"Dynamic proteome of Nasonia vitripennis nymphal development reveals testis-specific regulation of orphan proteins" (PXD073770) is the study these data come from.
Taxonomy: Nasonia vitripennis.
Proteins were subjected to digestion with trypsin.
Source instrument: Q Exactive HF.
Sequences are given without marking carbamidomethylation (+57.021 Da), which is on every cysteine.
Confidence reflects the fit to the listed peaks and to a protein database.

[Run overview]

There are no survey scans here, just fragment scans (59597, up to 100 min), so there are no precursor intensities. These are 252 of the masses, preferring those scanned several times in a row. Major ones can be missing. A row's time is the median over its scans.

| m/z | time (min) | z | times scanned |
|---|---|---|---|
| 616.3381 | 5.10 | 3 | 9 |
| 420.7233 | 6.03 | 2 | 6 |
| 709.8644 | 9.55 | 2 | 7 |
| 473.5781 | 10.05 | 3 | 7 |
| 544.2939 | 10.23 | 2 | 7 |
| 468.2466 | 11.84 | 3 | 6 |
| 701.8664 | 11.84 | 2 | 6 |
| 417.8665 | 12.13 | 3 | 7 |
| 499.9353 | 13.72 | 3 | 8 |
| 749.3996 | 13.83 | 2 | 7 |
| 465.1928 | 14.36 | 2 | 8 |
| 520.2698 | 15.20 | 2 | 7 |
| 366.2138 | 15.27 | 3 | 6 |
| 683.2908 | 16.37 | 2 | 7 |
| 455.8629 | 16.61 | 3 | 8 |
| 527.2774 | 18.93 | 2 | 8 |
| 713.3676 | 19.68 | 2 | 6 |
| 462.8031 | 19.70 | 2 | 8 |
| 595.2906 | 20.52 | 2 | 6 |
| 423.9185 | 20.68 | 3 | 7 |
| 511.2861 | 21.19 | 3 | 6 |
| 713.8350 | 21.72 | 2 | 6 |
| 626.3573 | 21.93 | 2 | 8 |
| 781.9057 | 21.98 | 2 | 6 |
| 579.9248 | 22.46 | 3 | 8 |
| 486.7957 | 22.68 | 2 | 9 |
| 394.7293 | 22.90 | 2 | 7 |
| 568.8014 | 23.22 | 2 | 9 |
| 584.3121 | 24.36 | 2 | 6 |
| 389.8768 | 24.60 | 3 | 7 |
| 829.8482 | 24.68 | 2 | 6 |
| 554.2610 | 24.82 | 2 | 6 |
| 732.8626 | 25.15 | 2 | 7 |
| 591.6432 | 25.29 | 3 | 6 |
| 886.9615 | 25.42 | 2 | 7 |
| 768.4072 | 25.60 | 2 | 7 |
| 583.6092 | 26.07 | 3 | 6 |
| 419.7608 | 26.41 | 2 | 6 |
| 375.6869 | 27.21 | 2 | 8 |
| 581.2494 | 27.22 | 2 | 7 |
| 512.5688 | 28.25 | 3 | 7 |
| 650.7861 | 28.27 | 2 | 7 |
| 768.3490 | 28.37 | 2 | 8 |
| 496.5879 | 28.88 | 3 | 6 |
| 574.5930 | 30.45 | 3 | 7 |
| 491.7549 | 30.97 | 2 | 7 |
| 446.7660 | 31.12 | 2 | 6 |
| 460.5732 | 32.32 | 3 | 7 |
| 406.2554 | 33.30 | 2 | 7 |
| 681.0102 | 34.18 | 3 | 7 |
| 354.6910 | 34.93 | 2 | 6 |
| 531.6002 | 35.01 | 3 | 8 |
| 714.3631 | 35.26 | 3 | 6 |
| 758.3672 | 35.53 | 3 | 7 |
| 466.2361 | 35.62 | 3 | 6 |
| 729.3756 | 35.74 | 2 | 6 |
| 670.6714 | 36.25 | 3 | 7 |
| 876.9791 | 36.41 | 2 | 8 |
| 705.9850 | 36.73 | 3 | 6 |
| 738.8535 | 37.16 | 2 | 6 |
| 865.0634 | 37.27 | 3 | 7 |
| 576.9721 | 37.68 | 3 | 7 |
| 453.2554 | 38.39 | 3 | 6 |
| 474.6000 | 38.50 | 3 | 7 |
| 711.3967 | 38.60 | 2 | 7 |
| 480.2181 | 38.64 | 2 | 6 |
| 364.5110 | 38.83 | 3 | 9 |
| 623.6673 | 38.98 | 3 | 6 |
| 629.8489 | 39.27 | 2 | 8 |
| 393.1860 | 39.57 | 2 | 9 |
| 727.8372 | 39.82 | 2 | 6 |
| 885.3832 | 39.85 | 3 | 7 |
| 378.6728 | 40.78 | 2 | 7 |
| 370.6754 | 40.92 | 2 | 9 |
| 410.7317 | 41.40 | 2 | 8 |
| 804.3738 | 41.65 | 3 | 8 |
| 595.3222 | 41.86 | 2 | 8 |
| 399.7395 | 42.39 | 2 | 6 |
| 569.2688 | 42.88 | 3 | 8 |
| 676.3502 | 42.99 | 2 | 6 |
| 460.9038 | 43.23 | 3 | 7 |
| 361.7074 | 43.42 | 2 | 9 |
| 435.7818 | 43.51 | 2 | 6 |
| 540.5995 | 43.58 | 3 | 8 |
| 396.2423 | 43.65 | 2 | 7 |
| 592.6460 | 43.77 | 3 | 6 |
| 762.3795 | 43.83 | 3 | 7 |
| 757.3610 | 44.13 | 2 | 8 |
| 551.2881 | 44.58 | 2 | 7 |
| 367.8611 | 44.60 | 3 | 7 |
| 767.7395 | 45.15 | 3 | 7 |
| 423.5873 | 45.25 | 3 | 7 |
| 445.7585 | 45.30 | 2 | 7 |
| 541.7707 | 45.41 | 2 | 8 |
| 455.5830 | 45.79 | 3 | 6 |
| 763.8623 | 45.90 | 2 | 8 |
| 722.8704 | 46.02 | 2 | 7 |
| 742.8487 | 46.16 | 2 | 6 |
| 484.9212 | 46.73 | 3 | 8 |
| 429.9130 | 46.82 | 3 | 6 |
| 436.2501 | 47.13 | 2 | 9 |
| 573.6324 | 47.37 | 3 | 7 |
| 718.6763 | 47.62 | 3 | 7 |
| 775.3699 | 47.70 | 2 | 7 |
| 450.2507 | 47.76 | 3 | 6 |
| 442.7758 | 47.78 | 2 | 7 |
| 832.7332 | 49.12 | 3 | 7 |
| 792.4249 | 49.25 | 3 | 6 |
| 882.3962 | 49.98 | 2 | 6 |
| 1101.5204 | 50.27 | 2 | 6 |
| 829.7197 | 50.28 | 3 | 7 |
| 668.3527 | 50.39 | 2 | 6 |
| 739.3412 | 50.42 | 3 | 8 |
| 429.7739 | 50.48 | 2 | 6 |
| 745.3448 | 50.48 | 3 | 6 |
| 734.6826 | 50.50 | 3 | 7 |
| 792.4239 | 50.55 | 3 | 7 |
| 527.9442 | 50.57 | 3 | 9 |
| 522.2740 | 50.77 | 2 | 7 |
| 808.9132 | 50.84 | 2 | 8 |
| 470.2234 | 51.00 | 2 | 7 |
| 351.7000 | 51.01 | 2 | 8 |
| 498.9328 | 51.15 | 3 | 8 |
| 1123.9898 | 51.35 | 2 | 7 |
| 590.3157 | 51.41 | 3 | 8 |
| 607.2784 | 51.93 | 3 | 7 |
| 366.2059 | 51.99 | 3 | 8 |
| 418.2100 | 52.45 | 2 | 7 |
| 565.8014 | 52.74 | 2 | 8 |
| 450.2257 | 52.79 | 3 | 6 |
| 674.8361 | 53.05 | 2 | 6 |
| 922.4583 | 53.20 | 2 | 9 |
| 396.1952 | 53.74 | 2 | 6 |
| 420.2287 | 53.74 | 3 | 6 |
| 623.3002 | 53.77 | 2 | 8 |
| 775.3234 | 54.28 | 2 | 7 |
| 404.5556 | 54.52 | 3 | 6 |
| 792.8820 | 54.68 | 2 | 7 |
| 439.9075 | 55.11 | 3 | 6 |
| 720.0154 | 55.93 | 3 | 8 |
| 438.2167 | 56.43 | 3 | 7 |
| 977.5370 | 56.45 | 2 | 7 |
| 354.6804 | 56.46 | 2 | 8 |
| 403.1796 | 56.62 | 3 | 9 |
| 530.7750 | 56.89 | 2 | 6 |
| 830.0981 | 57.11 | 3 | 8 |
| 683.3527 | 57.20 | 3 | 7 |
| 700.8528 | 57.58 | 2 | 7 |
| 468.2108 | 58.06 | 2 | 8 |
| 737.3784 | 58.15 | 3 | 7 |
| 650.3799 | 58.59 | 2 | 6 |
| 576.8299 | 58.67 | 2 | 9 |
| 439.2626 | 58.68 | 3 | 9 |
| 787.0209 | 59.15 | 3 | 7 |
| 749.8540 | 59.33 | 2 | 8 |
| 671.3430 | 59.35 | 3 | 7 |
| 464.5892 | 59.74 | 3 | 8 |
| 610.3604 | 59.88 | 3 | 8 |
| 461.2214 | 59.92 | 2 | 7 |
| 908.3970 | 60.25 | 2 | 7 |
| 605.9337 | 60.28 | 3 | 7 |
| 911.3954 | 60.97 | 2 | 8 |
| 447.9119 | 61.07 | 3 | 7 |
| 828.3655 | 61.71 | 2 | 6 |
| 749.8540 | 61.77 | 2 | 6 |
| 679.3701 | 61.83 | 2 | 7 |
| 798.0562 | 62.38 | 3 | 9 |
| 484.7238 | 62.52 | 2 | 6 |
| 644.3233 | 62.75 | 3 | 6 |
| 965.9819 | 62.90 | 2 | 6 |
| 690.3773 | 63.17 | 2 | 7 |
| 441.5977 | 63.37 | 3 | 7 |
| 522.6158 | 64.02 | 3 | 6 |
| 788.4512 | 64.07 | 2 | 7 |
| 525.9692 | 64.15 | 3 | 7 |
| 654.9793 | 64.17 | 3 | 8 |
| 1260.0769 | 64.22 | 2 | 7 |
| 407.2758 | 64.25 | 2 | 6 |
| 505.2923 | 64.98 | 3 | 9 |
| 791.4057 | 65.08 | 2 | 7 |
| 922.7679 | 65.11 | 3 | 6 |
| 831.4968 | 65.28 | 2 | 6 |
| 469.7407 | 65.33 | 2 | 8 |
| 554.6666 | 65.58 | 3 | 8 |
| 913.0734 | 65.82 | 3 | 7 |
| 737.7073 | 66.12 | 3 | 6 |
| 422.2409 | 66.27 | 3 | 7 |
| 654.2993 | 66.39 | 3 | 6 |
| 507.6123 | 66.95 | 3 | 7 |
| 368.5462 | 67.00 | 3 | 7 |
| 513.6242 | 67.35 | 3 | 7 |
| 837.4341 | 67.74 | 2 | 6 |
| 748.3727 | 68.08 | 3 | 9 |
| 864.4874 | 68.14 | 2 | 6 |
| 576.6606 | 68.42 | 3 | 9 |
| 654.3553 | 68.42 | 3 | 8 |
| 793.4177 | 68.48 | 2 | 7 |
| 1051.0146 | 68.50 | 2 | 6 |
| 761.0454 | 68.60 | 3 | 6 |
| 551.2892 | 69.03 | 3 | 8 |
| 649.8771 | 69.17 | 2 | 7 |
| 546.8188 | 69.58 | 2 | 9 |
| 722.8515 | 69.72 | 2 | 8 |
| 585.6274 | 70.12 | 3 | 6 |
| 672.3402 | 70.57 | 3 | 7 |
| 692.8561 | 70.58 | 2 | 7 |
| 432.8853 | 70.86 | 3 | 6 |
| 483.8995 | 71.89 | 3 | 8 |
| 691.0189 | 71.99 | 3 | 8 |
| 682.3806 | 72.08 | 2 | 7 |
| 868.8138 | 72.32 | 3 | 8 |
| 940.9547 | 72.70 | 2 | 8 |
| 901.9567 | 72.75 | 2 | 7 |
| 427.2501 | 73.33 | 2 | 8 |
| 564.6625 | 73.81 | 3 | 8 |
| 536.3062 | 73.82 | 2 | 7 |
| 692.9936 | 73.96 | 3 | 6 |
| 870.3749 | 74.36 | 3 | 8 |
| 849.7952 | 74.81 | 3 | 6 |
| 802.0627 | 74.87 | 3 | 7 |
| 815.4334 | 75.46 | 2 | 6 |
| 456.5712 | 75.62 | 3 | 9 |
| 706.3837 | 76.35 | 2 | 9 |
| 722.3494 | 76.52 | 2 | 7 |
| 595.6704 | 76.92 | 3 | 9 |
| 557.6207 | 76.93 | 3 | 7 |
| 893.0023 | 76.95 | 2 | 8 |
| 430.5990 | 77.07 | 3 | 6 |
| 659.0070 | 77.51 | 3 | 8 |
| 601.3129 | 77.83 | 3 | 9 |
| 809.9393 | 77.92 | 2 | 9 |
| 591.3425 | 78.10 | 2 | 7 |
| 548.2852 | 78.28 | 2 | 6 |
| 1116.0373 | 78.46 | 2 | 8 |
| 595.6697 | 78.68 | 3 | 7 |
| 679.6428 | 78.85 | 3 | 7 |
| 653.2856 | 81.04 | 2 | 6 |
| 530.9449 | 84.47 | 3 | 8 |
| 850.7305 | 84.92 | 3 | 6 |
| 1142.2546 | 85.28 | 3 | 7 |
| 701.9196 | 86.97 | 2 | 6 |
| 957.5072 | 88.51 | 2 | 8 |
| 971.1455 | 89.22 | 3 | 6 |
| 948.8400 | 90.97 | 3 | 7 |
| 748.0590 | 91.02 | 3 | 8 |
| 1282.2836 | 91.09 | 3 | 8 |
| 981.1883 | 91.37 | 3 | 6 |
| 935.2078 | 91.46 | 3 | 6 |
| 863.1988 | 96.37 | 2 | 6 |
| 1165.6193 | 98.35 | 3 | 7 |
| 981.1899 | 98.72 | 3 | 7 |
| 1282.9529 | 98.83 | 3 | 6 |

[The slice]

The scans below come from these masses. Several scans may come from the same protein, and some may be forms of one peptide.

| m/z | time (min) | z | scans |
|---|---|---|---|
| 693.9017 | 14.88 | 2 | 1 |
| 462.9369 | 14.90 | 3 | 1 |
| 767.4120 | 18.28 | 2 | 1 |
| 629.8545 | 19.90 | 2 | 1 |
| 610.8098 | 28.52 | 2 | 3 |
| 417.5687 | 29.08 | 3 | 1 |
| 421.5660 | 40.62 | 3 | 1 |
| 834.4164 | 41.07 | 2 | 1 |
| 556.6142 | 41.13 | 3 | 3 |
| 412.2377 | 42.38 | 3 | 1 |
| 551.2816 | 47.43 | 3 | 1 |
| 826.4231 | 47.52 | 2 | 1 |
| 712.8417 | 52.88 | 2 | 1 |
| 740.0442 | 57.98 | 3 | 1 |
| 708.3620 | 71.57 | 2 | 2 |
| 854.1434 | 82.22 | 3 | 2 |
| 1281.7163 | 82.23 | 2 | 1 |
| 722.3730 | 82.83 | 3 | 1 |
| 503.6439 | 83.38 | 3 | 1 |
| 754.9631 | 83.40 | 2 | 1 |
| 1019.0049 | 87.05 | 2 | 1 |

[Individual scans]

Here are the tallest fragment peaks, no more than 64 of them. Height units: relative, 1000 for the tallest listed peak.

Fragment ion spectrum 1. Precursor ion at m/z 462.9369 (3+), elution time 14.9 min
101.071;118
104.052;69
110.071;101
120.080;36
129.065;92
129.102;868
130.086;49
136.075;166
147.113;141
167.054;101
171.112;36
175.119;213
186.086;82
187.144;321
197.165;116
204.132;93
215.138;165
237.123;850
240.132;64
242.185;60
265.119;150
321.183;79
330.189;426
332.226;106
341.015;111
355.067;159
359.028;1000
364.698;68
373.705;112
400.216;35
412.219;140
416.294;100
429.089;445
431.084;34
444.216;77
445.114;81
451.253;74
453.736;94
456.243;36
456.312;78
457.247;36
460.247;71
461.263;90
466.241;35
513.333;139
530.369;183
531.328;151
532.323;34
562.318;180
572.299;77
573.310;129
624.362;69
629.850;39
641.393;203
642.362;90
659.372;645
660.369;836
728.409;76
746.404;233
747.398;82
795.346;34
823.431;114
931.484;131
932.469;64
Ion assignments: 147.113: y(1), 204.132: y(2), 332.226: y(3), 461.263: y(4), 562.318: y(5), 659.372: y(6), 330.189: y(6)^2, 746.404: y(7), 373.705: y(7)^2, 931.484: y(9), 466.241: y(9)^2, 573.310: y(11)^2, 629.850: y(12)^2, 242.185: b(2), 456.312: b(4), 513.333: b(5), 641.393: b(6), 129.102: y(1)-18, 130.086: y(1)-17, 321.183: y(6)-18^2, 364.698: y(7)-18^2, 457.247: y(9)-18^2, 624.362: b(6)-17, 400.216: int. TIGQ, 456.243: int. PTEK, 101.071: Q immonium
Putative peptide: KITIGQSPTEKGK (very strong)
Protein: C-1-tetrahydrofolate synthase, cytoplasmic (A0A7M7QCK2)

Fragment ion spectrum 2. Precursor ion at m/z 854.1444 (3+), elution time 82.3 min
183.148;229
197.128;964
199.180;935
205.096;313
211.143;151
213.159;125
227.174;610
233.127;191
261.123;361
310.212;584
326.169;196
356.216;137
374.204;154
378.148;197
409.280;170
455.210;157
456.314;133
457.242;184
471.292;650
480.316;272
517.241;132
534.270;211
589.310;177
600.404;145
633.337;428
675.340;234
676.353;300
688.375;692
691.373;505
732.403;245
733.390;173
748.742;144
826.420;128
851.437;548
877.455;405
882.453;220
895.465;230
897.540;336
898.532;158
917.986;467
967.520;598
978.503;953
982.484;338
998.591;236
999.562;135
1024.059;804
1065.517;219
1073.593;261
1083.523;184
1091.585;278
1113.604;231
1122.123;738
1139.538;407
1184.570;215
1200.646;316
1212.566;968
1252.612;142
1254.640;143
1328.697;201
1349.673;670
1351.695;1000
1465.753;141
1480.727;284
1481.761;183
Ion assignments: 600.404: y(5), 897.540: y(8), 998.591: y(9), 1113.604: y(10), 1200.646: y(11), 1328.697: y(12), 1465.753: y(13), 733.390: y(13)^2, 882.453: y(16)^2, 917.986: y(17)^2, 967.520: y(18)^2, 1024.059: y(19)^2, 1073.593: y(20)^2, 1122.123: y(21)^2, 205.096: b(2), 310.212: int. IPV, 409.280: int. PVIV, 480.316: int. PVIVA
Putative peptide: FGIPVIVAINAHQSDTPAELQLVK (very strong)
Protein: C-1-tetrahydrofolate synthase, cytoplasmic (A0A7M7QCK2)
Probable second peptide in the scan: RGFEVVYMTEPIDEYVVQQMK [z=3] - 534.270: y(4), 589.310: b(5), 633.337: y(5), 688.375: b(6), 732.403: y(6), 851.437: b(7), 895.465: y(7), 982.484: b(8), 1083.523: b(9), 1139.538: y(9), 1212.566: b(10), 1252.612: y(10), 1349.673: y(11)

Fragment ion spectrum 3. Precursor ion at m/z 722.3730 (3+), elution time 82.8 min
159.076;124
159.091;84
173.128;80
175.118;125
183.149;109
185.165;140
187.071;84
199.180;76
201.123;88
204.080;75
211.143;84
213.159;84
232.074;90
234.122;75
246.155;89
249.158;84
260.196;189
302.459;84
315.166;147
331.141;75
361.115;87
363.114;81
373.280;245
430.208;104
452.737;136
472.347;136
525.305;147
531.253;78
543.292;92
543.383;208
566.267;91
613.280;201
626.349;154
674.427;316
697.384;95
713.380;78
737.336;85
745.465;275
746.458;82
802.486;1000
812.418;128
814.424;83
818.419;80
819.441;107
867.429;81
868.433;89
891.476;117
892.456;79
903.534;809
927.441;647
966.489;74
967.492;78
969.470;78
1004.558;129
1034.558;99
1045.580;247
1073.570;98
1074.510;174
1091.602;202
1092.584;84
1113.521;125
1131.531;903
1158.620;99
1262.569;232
Ion assignments: 260.196: y(2), 373.280: y(3), 472.347: y(4), 543.383: y(5), 674.427: y(6), 745.465: y(7), 802.486: y(8), 903.534: y(9), 1091.602: y(11), 315.166: b(3), 525.305: b(5), 626.349: b(6), 697.384: b(7), 812.418: b(8), 927.441: b(9), 1074.510: b(10), 1131.531: b(11), 566.267: b(11)^2, 1262.569: b(12), 1073.570: y(11)-18, 868.433: y(17)-18^2, 1113.521: b(11)-18, 737.336: b(15)-18^2, 159.076: int. TG, 183.149: int. PL-28, 185.165: int. VL-28, 187.071: int. GE, 211.143: int. PL, 213.159: int. VL, 331.141: int. GAMA, 613.280: int. PLTADD
Putative peptide: KGEPLTADDFGMTGAMAVLLK (very strong)
Protein: C-1-tetrahydrofolate synthase, cytoplasmic (A0A7M7QCK2)

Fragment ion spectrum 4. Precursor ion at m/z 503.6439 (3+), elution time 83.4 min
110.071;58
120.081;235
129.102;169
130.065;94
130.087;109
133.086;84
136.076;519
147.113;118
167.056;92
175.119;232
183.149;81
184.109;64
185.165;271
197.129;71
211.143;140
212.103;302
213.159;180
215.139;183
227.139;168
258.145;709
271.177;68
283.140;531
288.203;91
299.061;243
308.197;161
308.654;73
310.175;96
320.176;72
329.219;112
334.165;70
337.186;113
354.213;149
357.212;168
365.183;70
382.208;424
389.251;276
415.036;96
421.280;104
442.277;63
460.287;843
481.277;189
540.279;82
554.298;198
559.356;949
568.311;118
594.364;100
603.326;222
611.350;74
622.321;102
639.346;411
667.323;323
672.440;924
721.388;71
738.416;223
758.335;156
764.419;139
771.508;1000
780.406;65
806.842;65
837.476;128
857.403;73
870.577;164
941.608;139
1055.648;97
Ion assignments: 175.119: y(1), 288.203: y(2), 389.251: y(3), 460.287: y(4), 559.356: y(5), 672.440: y(6), 771.508: y(7), 870.577: y(8), 941.608: y(9), 1055.648: y(10), 258.145: b(3), 357.212: b(4), 568.311: b(6), 639.346: b(7), 738.416: b(8), 837.476: b(9), 271.177: y(2)-17, 442.277: y(4)-18, 622.321: b(7)-17, 721.388: b(8)-17, 329.219: a(4), 611.350: a(7), 184.109: int. PN-28, 185.165: int. LV-28, 197.129: int. VP, 212.103: int. PN, 213.159: int. LV, 215.139: int. TI, 283.140: int. PNA, 382.208: int. VPNA, 481.277: int. PNAVV, 594.364: int. PNAVVL
Putative peptide: SGLVPNAVVLVATIR (very strong)
Protein: C-1-tetrahydrofolate synthase, cytoplasmic (A0A7M7QCK2)

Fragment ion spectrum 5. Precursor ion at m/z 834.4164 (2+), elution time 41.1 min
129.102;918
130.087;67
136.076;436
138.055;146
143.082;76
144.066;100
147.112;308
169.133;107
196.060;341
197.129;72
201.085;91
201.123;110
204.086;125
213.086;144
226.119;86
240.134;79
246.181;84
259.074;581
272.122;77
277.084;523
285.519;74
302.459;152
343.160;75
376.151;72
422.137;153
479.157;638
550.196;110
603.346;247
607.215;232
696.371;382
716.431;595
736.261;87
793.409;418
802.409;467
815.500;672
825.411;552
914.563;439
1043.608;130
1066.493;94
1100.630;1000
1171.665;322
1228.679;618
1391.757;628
Ion assignments: 147.112: y(1), 246.181: y(2), 603.346: y(5), 716.431: y(6), 815.500: y(7), 914.563: y(8), 1043.608: y(9), 1100.630: y(10), 1171.665: y(11), 1228.679: y(12), 1391.757: y(13), 696.371: y(13)^2, 277.084: b(2), 129.102: y(1)-18, 130.087: y(1)-17, 213.086: b(2)-64, 259.074: b(2)-18, 376.151: b(3)-64, 422.137: b(3)-18, 479.157: b(4)-18, 550.196: b(5)-18, 607.215: b(6)-18, 736.261: b(7)-18, 825.411: prec-18^2, 343.160: int. LND, 136.076: Y immonium
Putative peptide: EM[+15.9949]YGAGEVVLNDKVK (very strong)
Protein: C-1-tetrahydrofolate synthase, cytoplasmic (A0A7M7QCK2)

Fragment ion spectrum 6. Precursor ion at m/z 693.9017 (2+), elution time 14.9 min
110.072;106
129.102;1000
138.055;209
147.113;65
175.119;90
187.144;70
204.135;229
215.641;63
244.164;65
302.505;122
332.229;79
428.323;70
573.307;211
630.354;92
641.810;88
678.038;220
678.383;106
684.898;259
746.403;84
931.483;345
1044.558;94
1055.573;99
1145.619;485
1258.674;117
Same neutral mass as scan 1, at another charge and at about the same time. Recurring here: scan 1's y(1), y(2), y(3), y(7), y(9) and y(11)^2.
Ion assignments: 147.113: y(1), 204.135: y(2), 332.229: y(3), 746.403: y(7), 931.483: y(9), 1044.558: y(10), 1145.619: y(11), 573.307: y(11)^2, 1055.573: b(10), 129.102: y(1)-18, 684.898: prec-18^2
Putative peptide: KITIGQSPTEKGK (very strong)
Protein: C-1-tetrahydrofolate synthase, cytoplasmic (A0A7M7QCK2)

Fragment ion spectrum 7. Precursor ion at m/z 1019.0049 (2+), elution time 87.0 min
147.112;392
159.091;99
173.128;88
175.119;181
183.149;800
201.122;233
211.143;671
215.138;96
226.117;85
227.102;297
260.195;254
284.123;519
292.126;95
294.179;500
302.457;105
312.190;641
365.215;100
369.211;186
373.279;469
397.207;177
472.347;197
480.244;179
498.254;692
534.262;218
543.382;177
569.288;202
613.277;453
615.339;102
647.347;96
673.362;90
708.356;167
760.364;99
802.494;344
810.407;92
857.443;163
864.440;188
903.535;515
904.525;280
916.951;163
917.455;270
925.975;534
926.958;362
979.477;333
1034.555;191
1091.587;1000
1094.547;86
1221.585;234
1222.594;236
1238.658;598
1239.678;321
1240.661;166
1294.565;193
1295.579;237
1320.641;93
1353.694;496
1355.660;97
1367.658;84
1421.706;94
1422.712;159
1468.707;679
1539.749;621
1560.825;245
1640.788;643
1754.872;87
Relative to scan 3, the neutral mass is about 128.10 Da lighter. Recurring here: scan 3's y(2), y(3), y(4), y(5), y(9) and y(11). Shifted by that mass: that scan's b(5) to 397.207 (b(4) here), b(6) to 498.254 (b(5) here), b(7) to 569.288 (b(6) here).
Ion assignments: 147.112: y(1), 260.195: y(2), 373.279: y(3), 472.347: y(4), 543.382: y(5), 903.535: y(9), 1034.555: y(10), 1091.587: y(11), 1238.658: y(12), 1353.694: y(13), 1468.707: y(14), 1539.749: y(15), 1640.788: y(16), 925.975: y(18)^2, 284.123: b(3), 397.207: b(4), 498.254: b(5), 569.288: b(6), 916.951: y(18)-18^2, 917.455: y(18)-17^2, 480.244: b(5)-18, 369.211: a(4), 183.149: int. PL-28, 211.143: int. PL, 215.138: int. LT, 227.102: int. EP, 294.179: int. PLT-18, 312.190: int. PLT, 613.277: int. PLTADD
Putative peptide: GEPLTADDFGMTGAMAVLLK (very strong)
Protein: C-1-tetrahydrofolate synthase, cytoplasmic (A0A7M7QCK2)

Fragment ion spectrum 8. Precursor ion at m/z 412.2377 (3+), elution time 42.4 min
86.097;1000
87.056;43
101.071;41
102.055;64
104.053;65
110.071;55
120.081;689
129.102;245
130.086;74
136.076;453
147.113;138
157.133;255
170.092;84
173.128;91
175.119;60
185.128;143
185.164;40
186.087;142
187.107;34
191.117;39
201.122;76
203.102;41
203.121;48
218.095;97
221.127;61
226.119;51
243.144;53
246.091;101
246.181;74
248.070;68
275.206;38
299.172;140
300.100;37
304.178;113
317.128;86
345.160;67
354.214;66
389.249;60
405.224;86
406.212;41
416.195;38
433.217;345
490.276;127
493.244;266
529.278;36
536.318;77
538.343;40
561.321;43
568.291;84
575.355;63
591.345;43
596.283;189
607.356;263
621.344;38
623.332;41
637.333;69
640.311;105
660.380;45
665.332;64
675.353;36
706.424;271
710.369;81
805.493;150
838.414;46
Ion assignments: 147.113: y(1), 275.206: y(2), 389.249: y(3), 536.318: y(4), 607.356: y(5), 304.178: y(5)^2, 706.424: y(6), 805.493: y(7), 185.128: b(2), 299.172: b(3), 529.278: b(5), 129.102: y(1)-18, 130.086: y(1)-17, 157.133: a(2), 186.087: int. AN, 218.095: int. NM-28, 243.144: int. NK, 246.091: int. NM, 317.128: int. ANM, 345.160: int. NMV, 416.195: int. ANMV, 86.097: L/I immonium, 87.056: N immonium, 104.053: M immonium, 120.081: F immonium
Putative peptide: LANMVVAFNKK (very strong)
Protein: C-1-tetrahydrofolate synthase, cytoplasmic (A0A7M7QCK2)
Probable second peptide in the scan: RFEYFSCVK [z=3] - 246.181: y(2), 406.212: y(3), 433.217: b(3), 493.244: y(4), 596.283: b(4), 640.311: y(5)

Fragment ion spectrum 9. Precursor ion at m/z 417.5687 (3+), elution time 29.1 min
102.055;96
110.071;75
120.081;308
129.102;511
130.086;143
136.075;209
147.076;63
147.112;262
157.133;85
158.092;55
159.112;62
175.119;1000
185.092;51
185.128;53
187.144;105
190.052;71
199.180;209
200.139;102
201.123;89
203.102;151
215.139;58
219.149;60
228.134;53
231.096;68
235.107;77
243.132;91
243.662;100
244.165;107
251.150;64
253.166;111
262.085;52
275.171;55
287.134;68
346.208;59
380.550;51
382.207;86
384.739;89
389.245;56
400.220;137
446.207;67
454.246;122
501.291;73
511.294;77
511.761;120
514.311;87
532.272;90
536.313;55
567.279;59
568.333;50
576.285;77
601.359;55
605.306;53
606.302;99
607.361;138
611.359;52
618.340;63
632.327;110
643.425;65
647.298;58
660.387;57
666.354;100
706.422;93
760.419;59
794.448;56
Relative to scan 8, the neutral mass is about 15.99 Da heavier. Shared peaks include that scan's b(2), y(1), y(3), y(4), y(5) and y(6).
Ion assignments: 147.112: y(1), 389.245: y(3), 536.313: y(4), 607.361: y(5), 706.422: y(6), 185.128: b(2), 446.207: b(4), 129.102: y(1)-18, 130.086: y(1)-17, 382.207: b(4)-64, 157.133: a(2), 120.081: F immonium
Putative peptide: LANM[+15.9949]VVAFNKK (very strong)
Protein: C-1-tetrahydrofolate synthase, cytoplasmic (A0A7M7QCK2)

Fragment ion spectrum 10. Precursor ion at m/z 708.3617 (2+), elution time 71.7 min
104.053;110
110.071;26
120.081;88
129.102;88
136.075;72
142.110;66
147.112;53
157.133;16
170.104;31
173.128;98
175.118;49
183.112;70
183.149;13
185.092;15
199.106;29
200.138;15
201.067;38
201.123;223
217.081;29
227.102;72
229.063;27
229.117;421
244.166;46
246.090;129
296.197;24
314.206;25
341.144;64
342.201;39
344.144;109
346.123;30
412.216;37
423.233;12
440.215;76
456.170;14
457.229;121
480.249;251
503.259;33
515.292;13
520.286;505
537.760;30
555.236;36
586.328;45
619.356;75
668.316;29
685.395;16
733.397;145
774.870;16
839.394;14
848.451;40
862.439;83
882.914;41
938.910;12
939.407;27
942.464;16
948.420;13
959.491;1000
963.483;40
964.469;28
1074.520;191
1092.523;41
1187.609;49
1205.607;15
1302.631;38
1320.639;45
Ion assignments: 175.118: y(1), 423.233: y(3), 520.286: y(4), 619.356: y(5), 733.397: y(6), 862.439: y(7), 959.491: y(8), 480.249: y(8)^2, 1074.520: y(9), 537.760: y(9)^2, 1187.609: y(10), 1302.631: y(11), 229.117: b(2), 342.201: b(3), 457.229: b(4), 503.259: y(4)-17, 942.464: y(8)-17, 201.123: a(2), 314.206: a(3), 199.106: int. PE-28, 227.102: int. PE, 341.144: int. PEN, 344.144: int. DID, 440.215: int. PENV, 456.170: int. DPEN, 120.081: F immonium
Putative peptide: LDIDPENVPFTR (very strong)
Protein: C-1-tetrahydrofolate synthase, cytoplasmic (A0A7M7QCK2)

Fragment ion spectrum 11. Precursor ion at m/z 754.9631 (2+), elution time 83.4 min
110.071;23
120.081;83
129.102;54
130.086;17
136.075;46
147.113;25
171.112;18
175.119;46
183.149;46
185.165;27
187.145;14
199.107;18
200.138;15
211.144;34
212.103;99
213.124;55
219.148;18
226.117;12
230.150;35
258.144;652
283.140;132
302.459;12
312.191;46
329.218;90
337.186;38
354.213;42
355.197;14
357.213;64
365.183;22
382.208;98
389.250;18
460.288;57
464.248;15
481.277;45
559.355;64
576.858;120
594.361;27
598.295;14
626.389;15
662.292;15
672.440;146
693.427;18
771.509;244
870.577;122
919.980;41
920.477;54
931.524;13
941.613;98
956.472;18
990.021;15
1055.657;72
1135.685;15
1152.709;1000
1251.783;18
The same neutral mass as scan 4, in a different charge state and at about the same time. The peaks in common include that scan's y(3), y(4), y(5), y(6), y(7), y(8), y(9) and y(10).
Ion assignments: 175.119: y(1), 389.250: y(3), 460.288: y(4), 559.355: y(5), 672.440: y(6), 771.509: y(7), 870.577: y(8), 941.613: y(9), 1055.657: y(10), 1152.709: y(11), 576.858: y(11)^2, 1251.783: y(12), 626.389: y(12)^2, 258.144: b(3), 357.213: b(4), 1135.685: y(11)-17, 230.150: a(3), 329.218: a(4), 171.112: int. GL, 212.103: int. PN, 283.140: int. PNA, 382.208: int. VPNA, 481.277: int. PNAVV, 594.361: int. PNAVVL
Putative peptide: SGLVPNAVVLVATIR (very strong)
Protein: C-1-tetrahydrofolate synthase, cytoplasmic (A0A7M7QCK2)

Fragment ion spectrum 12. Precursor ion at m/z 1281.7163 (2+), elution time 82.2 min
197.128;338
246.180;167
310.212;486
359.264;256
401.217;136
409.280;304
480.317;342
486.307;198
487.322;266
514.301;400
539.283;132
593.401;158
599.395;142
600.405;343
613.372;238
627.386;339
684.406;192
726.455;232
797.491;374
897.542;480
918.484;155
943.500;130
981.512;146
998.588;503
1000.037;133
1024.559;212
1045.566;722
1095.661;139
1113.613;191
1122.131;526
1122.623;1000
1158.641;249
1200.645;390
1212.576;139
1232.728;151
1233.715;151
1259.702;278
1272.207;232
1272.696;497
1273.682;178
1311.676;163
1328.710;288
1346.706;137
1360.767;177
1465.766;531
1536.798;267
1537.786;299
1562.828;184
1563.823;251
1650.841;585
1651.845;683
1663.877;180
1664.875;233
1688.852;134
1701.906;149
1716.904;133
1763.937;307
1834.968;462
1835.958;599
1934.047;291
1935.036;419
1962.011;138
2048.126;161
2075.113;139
Ion assignments: 246.180: y(2), 359.264: y(3), 487.322: y(4), 600.405: y(5), 897.542: y(8), 998.588: y(9), 1113.613: y(10), 1200.645: y(11), 1328.710: y(12), 1465.766: y(13), 1536.798: y(14), 1650.841: y(15), 1763.937: y(16), 1834.968: y(17), 1934.047: y(18), 1122.131: y(21)^2, 514.301: b(5), 627.386: b(6), 726.455: b(7), 797.491: b(8), 1095.661: b(11), 1232.728: b(12), 1360.767: b(13), 1562.828: b(15), 1663.877: b(16), 1311.676: y(12)-17, 486.307: a(5), 599.395: a(6), 1272.207: prec-17^2, 197.128: int. PV, 310.212: int. IPV, 409.280: int. PVIV, 480.317: int. PVIVA, 539.283: int. PAELQ, 593.401: int. PVIVAI, 1122.623: y(21)^2 M+1, 1563.823: b(15) M+1, 1651.845: y(15) M+1, 1664.875: b(16) M+1, 1835.958: y(17) M+1, 1935.036: y(18) M+1
Putative peptide: FGIPVIVAINAHQSDTPAELQLVK via the M+2 peak (very strong)
Protein: C-1-tetrahydrofolate synthase, cytoplasmic (A0A7M7QCK2)

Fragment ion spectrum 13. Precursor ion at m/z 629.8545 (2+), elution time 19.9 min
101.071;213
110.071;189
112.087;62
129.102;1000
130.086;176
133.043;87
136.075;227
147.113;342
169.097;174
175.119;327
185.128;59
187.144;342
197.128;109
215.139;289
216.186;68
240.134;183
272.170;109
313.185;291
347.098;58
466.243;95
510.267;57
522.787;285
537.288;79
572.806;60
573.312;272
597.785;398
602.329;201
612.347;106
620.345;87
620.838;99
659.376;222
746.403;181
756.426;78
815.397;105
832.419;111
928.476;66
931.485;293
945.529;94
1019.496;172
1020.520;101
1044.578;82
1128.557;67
Against scan 6, this peptide measures about 128.09 Da lighter. The peaks in common include scan 6's y(1), y(7), y(9), y(10) and y(11)^2.
Ion assignments: 147.113: y(1), 659.376: y(6), 746.403: y(7), 931.485: y(9), 466.243: y(9)^2, 1044.578: y(10), 522.787: y(10)^2, 573.312: y(11)^2, 215.139: b(2), 129.102: y(1)-18, 130.086: y(1)-17, 197.128: b(2)-18, 187.144: a(2), 101.071: Q immonium
Putative peptide: ITIGQSPTEKGK (strong)
Protein: C-1-tetrahydrofolate synthase, cytoplasmic (A0A7M7QCK2)

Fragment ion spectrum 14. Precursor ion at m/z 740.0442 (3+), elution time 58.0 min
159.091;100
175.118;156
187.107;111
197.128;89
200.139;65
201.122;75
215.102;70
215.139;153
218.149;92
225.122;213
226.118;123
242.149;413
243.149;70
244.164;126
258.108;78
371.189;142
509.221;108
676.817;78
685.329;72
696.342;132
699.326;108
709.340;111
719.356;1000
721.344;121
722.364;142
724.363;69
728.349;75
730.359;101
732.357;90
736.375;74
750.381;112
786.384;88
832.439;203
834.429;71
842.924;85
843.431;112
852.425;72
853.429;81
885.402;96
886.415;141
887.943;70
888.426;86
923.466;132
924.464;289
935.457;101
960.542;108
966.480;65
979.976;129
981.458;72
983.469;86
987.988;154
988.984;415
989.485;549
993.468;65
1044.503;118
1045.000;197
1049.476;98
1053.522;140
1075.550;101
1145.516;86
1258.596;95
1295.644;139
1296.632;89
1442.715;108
Ion assignments: 218.149: y(2), 509.221: y(4), 719.356: y(6), 832.439: y(7), 960.542: y(8), 1075.550: y(9), 1295.644: y(11), 1442.715: y(12), 842.924: y(14)^2, 924.464: y(15)^2, 988.984: y(16)^2, 242.149: b(2), 371.189: b(3), 923.466: b(7), 1258.596: b(10), 750.381: b(12)^2, 935.457: b(15)^2, 200.139: y(2)-18, 201.122: y(2)-17, 834.429: y(14)-17^2, 979.976: y(16)-18^2, 1044.503: y(17)-17^2, 225.122: b(2)-17, 685.329: b(11)-17^2, 258.108: int. QE, 843.431: y(14)^2 M+1, 989.485: y(16)^2 M+1, 1045.000: y(17)-17^2 M+1
Putative peptide: IQEYNKFGYDKLPLCMAK (strong)
Protein: C-1-tetrahydrofolate synthase, cytoplasmic (A0A7M7QCK2)

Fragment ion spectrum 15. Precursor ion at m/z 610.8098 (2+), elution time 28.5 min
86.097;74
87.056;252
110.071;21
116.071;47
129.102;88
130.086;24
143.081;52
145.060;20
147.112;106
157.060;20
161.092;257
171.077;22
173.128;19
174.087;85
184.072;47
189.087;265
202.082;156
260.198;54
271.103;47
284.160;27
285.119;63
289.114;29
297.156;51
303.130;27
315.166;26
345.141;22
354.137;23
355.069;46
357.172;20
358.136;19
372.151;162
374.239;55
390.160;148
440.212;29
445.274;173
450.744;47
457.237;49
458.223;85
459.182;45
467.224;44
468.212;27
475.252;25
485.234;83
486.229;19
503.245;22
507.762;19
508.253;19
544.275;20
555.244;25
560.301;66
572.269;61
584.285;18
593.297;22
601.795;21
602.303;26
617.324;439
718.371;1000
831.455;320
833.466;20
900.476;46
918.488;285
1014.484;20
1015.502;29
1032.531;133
Ion assignments: 147.112: y(1), 260.198: y(2), 374.239: y(3), 445.274: y(4), 560.301: y(5), 617.324: y(6), 718.371: y(7), 831.455: y(8), 918.488: y(9), 1032.531: y(10), 189.087: b(2), 303.130: b(3), 390.160: b(4), 503.245: b(5), 129.102: y(1)-18, 130.086: y(1)-17, 900.476: y(9)-18, 450.744: y(9)-18^2, 1015.502: y(10)-17, 507.762: y(10)-18^2, 508.253: y(10)-17^2, 171.077: b(2)-18, 285.119: b(3)-18, 372.151: b(4)-18, 485.234: b(5)-18, 161.092: a(2), 475.252: a(5), 174.087: int. SN-28, 184.072: int. SN-18, 202.082: int. SN, 271.103: int. SNS-18, 289.114: int. SNS, 297.156: int. NSL-18, 315.166: int. NSL, 345.141: int. TGDA, 358.136: int. GDAN, 86.097: L/I immonium, 87.056: N immonium
Putative peptide: TSNSLTGDANIK (very strong)
Protein: C-1-tetrahydrofolate synthase, cytoplasmic (A0A7M7QCK2)

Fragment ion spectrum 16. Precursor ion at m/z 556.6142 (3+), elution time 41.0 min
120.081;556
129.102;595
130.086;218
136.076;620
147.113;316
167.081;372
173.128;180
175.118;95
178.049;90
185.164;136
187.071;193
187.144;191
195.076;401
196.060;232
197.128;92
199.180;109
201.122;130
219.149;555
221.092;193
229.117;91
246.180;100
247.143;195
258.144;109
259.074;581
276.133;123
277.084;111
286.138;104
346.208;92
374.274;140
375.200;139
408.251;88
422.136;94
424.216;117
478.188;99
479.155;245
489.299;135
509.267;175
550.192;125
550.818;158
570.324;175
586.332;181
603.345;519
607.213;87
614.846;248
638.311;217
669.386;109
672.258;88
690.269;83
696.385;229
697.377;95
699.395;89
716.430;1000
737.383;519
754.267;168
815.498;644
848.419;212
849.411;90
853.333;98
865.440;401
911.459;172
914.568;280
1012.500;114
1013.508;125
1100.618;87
The same neutral mass as scan 5, at another charge and at about the same time. Recurring here: scan 5's y(1), y(2), y(5), y(6), y(7), y(8), y(10) and y(13)^2.
Ion assignments: 147.113: y(1), 246.180: y(2), 374.274: y(3), 489.299: y(4), 603.345: y(5), 716.430: y(6), 815.498: y(7), 408.251: y(7)^2, 914.568: y(8), 1100.618: y(10), 550.818: y(10)^2, 586.332: y(11)^2, 614.846: y(12)^2, 696.385: y(13)^2, 277.084: b(2), 754.267: b(7), 853.333: b(8), 129.102: y(1)-18, 130.086: y(1)-17, 699.395: y(6)-17, 259.074: b(2)-18, 422.136: b(3)-18, 479.155: b(4)-18, 550.192: b(5)-18, 607.213: b(6)-18, 690.269: b(7)-64, 187.071: int. GE, 201.122: int. EV-28, 221.092: int. YG, 229.117: int. EV, 286.138: int. GEV, 136.076: Y immonium
Putative peptide: EM[+15.9949]YGAGEVVLNDKVK (very strong)
Protein: C-1-tetrahydrofolate synthase, cytoplasmic (A0A7M7QCK2)
Probable second peptide in the scan: VFQVEYAQK [z=2] - 247.143: b(2), 346.208: y(3), 375.200: b(3), 509.267: y(4), 638.311: y(5), 737.383: y(6), 865.440: y(7), 1012.500: y(8)

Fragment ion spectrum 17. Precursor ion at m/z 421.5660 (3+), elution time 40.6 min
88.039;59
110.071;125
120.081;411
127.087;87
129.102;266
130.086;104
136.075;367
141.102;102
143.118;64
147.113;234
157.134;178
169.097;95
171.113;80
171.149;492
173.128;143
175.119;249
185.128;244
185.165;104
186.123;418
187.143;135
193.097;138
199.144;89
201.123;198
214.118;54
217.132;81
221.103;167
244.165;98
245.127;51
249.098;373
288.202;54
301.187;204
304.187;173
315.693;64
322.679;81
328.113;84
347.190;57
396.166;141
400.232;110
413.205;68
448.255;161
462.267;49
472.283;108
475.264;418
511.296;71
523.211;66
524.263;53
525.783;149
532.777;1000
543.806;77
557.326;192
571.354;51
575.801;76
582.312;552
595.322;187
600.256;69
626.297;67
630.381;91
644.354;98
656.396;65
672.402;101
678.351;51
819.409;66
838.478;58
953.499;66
Ion assignments: 175.119: y(1), 288.202: y(2), 304.187: y(4)^2, 475.264: y(7)^2, 532.777: y(8)^2, 582.312: y(9)^2, 199.144: b(2), 819.409: y(6)-17, 171.149: a(2), 88.039: D immonium, 136.075: Y immonium
Putative peptide: VVDLNDRYLR (very strong)
Protein: C-1-tetrahydrofolate synthase, cytoplasmic (A0A7M7QCK2)

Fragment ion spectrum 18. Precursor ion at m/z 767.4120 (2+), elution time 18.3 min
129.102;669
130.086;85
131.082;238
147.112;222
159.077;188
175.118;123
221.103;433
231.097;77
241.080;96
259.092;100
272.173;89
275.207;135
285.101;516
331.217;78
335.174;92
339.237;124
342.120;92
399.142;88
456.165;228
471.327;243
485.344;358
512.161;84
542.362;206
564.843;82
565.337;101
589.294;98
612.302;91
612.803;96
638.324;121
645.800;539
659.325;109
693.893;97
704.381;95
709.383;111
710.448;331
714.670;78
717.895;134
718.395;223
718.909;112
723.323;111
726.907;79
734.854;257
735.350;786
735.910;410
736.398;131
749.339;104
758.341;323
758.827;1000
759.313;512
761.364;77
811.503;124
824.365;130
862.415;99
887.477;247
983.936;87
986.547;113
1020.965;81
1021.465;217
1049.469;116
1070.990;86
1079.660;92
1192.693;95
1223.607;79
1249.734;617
Ion assignments: 147.112: y(1), 275.207: y(2), 485.344: y(4), 710.448: y(7), 811.503: y(8), 1192.693: y(13), 1249.734: y(14), 693.893: y(15)^2, 285.101: b(2), 342.120: b(3), 399.142: b(4), 456.165: b(5), 723.323: b(8), 824.365: b(9), 1049.469: b(12), 129.102: y(1)-18, 130.086: y(1)-17, 221.103: b(2)-64, 659.325: b(8)-64, 339.237: int. PLK
Putative peptide: M[+15.9949]HGGGPAVTPGAPLKK (very strong)
Protein: C-1-tetrahydrofolate synthase, cytoplasmic (A0A7M7QCK2)

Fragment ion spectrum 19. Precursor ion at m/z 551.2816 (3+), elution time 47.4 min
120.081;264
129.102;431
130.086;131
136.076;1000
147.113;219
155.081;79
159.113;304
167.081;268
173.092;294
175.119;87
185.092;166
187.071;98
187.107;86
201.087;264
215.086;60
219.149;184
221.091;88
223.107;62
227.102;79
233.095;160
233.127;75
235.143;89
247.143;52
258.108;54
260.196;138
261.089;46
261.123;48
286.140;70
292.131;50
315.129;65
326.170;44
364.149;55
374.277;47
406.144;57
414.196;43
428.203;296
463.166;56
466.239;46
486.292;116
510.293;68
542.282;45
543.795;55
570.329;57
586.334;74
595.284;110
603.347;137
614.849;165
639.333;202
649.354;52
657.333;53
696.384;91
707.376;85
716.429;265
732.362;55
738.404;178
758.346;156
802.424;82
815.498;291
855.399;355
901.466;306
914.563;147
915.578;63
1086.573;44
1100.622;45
Relative to scan 5, this peptide measures about 16.00 Da lighter. Recurring here: that scan's y(1), y(5), y(6), y(7), y(8), y(10) and y(13)^2. Shifted by that mass: scan 5's b(2) to 261.089.
Ion assignments: 147.113: y(1), 374.277: y(3), 603.347: y(5), 716.429: y(6), 815.498: y(7), 914.563: y(8), 1100.622: y(10), 586.334: y(11)^2, 614.849: y(12)^2, 696.384: y(13)^2, 261.089: b(2), 129.102: y(1)-18, 130.086: y(1)-17, 406.144: b(3)-18, 463.166: b(4)-18, 233.095: a(2), 258.108: int. AGE, 286.140: int. GEV, 292.131: int. YGA, 315.129: int. GAGE, 136.076: Y immonium
Putative peptide: EMYGAGEVVLNDKVK (very strong)
Protein: C-1-tetrahydrofolate synthase, cytoplasmic (A0A7M7QCK2)

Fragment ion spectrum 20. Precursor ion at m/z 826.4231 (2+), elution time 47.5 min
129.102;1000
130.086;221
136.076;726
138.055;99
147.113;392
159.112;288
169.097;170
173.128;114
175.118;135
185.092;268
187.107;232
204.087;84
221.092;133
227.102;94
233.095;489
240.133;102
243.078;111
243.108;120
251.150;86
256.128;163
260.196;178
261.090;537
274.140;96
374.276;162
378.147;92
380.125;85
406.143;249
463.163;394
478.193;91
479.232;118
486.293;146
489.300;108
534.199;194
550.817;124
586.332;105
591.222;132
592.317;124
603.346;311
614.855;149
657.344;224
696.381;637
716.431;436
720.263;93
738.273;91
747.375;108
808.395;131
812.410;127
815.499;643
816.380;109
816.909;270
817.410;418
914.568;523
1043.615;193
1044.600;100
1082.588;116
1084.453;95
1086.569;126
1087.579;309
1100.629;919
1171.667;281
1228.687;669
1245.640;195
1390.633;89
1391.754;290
Same neutral mass as scan 19, at another charge and at about the same time. Recurring here: that scan's y(3), y(5), y(6), y(7), y(8), y(10), y(11)^2 and y(13)^2.
Ion assignments: 147.113: y(1), 374.276: y(3), 489.300: y(4), 603.346: y(5), 716.431: y(6), 815.499: y(7), 914.568: y(8), 1043.615: y(9), 1100.629: y(10), 550.817: y(10)^2, 1171.667: y(11), 586.332: y(11)^2, 1228.687: y(12), 1391.754: y(13), 696.381: y(13)^2, 261.090: b(2), 738.273: b(7), 129.102: y(1)-18, 130.086: y(1)-17, 243.078: b(2)-18, 406.143: b(3)-18, 463.163: b(4)-18, 534.199: b(5)-18, 591.222: b(6)-18, 720.263: b(7)-18, 233.095: a(2), 817.410: prec-18^2, 221.092: int. YG, 136.076: Y immonium
Putative peptide: EMYGAGEVVLNDKVK (very strong)
Protein: C-1-tetrahydrofolate synthase, cytoplasmic (A0A7M7QCK2)

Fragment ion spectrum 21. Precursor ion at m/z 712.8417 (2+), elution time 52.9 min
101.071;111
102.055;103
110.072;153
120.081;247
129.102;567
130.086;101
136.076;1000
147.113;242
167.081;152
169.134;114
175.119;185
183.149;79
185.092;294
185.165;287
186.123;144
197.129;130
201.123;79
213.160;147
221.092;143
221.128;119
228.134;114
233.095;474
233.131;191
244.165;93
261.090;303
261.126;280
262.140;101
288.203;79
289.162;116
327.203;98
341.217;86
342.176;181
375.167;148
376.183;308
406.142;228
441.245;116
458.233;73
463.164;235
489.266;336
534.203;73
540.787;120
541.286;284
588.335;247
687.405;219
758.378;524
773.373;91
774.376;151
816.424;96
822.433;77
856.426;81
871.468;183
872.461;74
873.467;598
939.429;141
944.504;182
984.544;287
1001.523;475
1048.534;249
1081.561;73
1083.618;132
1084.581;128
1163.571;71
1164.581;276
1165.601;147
Compared with scan 19, this peptide measures about 227.15 Da lighter. Recurring here: scan 19's b(2) and y(1). Shifted by that mass: scan 19's y(5) to 376.183 (y(3) here), y(6) to 489.266 (y(4) here), y(7) to 588.335 (y(5) here), y(8) to 687.405 (y(6) here), y(10) to 873.467 (y(8) here).
Ion assignments: 147.113: y(1), 262.140: y(2), 376.183: y(3), 489.266: y(4), 588.335: y(5), 687.405: y(6), 873.467: y(8), 944.504: y(9), 1001.523: y(10), 1164.581: y(11), 261.090: b(2), 129.102: y(1)-18, 130.086: y(1)-17, 406.142: b(3)-18, 463.164: b(4)-18, 534.203: b(5)-18, 102.055: a(1), 233.095: a(2), 185.165: int. VL-28, 213.160: int. VL, 221.092: int. YG, 228.134: int. LN, 327.203: int. VLN, 136.076: Y immonium
Putative peptide: EMYGAGEVVLNDK (very strong)
Protein: C-1-tetrahydrofolate synthase, cytoplasmic (A0A7M7QCK2)

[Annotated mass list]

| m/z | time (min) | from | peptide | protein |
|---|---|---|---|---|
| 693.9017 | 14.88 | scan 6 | KITIGQSPTEKGK | C-1-tetrahydrofolate synthase, cytoplasmic (A0A7M7QCK2) |
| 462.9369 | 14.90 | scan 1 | KITIGQSPTEKGK | C-1-tetrahydrofolate synthase, cytoplasmic (A0A7M7QCK2) |
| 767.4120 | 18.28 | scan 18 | M[+15.9949]HGGGPAVTPGAPLKK | C-1-tetrahydrofolate synthase, cytoplasmic (A0A7M7QCK2) |
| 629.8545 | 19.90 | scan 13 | ITIGQSPTEKGK | C-1-tetrahydrofolate synthase, cytoplasmic (A0A7M7QCK2) |
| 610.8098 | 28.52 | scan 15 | TSNSLTGDANIK | C-1-tetrahydrofolate synthase, cytoplasmic (A0A7M7QCK2) |
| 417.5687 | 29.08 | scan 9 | LANM[+15.9949]VVAFNKK | C-1-tetrahydrofolate synthase, cytoplasmic (A0A7M7QCK2) |
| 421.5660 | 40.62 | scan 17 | VVDLNDRYLR | C-1-tetrahydrofolate synthase, cytoplasmic (A0A7M7QCK2) |
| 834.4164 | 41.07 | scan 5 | EM[+15.9949]YGAGEVVLNDKVK | C-1-tetrahydrofolate synthase, cytoplasmic (A0A7M7QCK2) |
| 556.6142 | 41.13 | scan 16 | EM[+15.9949]YGAGEVVLNDKVK | C-1-tetrahydrofolate synthase, cytoplasmic (A0A7M7QCK2) |
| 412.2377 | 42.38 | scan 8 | LANMVVAFNKK | C-1-tetrahydrofolate synthase, cytoplasmic (A0A7M7QCK2) |
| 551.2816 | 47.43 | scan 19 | EMYGAGEVVLNDKVK | C-1-tetrahydrofolate synthase, cytoplasmic (A0A7M7QCK2) |
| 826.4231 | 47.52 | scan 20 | EMYGAGEVVLNDKVK | C-1-tetrahydrofolate synthase, cytoplasmic (A0A7M7QCK2) |
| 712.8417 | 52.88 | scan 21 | EMYGAGEVVLNDK | C-1-tetrahydrofolate synthase, cytoplasmic (A0A7M7QCK2) |
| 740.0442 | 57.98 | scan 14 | IQEYNKFGYDKLPLCMAK | C-1-tetrahydrofolate synthase, cytoplasmic (A0A7M7QCK2) |
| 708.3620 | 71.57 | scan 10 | LDIDPENVPFTR | C-1-tetrahydrofolate synthase, cytoplasmic (A0A7M7QCK2) |
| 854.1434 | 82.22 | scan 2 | FGIPVIVAINAHQSDTPAELQLVK | C-1-tetrahydrofolate synthase, cytoplasmic (A0A7M7QCK2) |
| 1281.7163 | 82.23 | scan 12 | FGIPVIVAINAHQSDTPAELQLVK via the M+2 peak | C-1-tetrahydrofolate synthase, cytoplasmic (A0A7M7QCK2) |
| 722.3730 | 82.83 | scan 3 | KGEPLTADDFGMTGAMAVLLK | C-1-tetrahydrofolate synthase, cytoplasmic (A0A7M7QCK2) |
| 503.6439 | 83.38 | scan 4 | SGLVPNAVVLVATIR | C-1-tetrahydrofolate synthase, cytoplasmic (A0A7M7QCK2) |
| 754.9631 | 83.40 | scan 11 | SGLVPNAVVLVATIR | C-1-tetrahydrofolate synthase, cytoplasmic (A0A7M7QCK2) |
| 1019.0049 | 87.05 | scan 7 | GEPLTADDFGMTGAMAVLLK | C-1-tetrahydrofolate synthase, cytoplasmic (A0A7M7QCK2) |

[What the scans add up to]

- Scans 1, 2, 3, 4, 5, 6, 7, 8, 9, 10, 11, 12, 13, 14, 15, 16, 17, 18, 19, 20 and 21: 14 peptides of C-1-tetrahydrofolate synthase, cytoplasmic (A0A7M7QCK2). These scans cover residues 537-571, 602-632, 704-718, 722-737, 764-787, 848-862 and 865-894 of its 951 residues.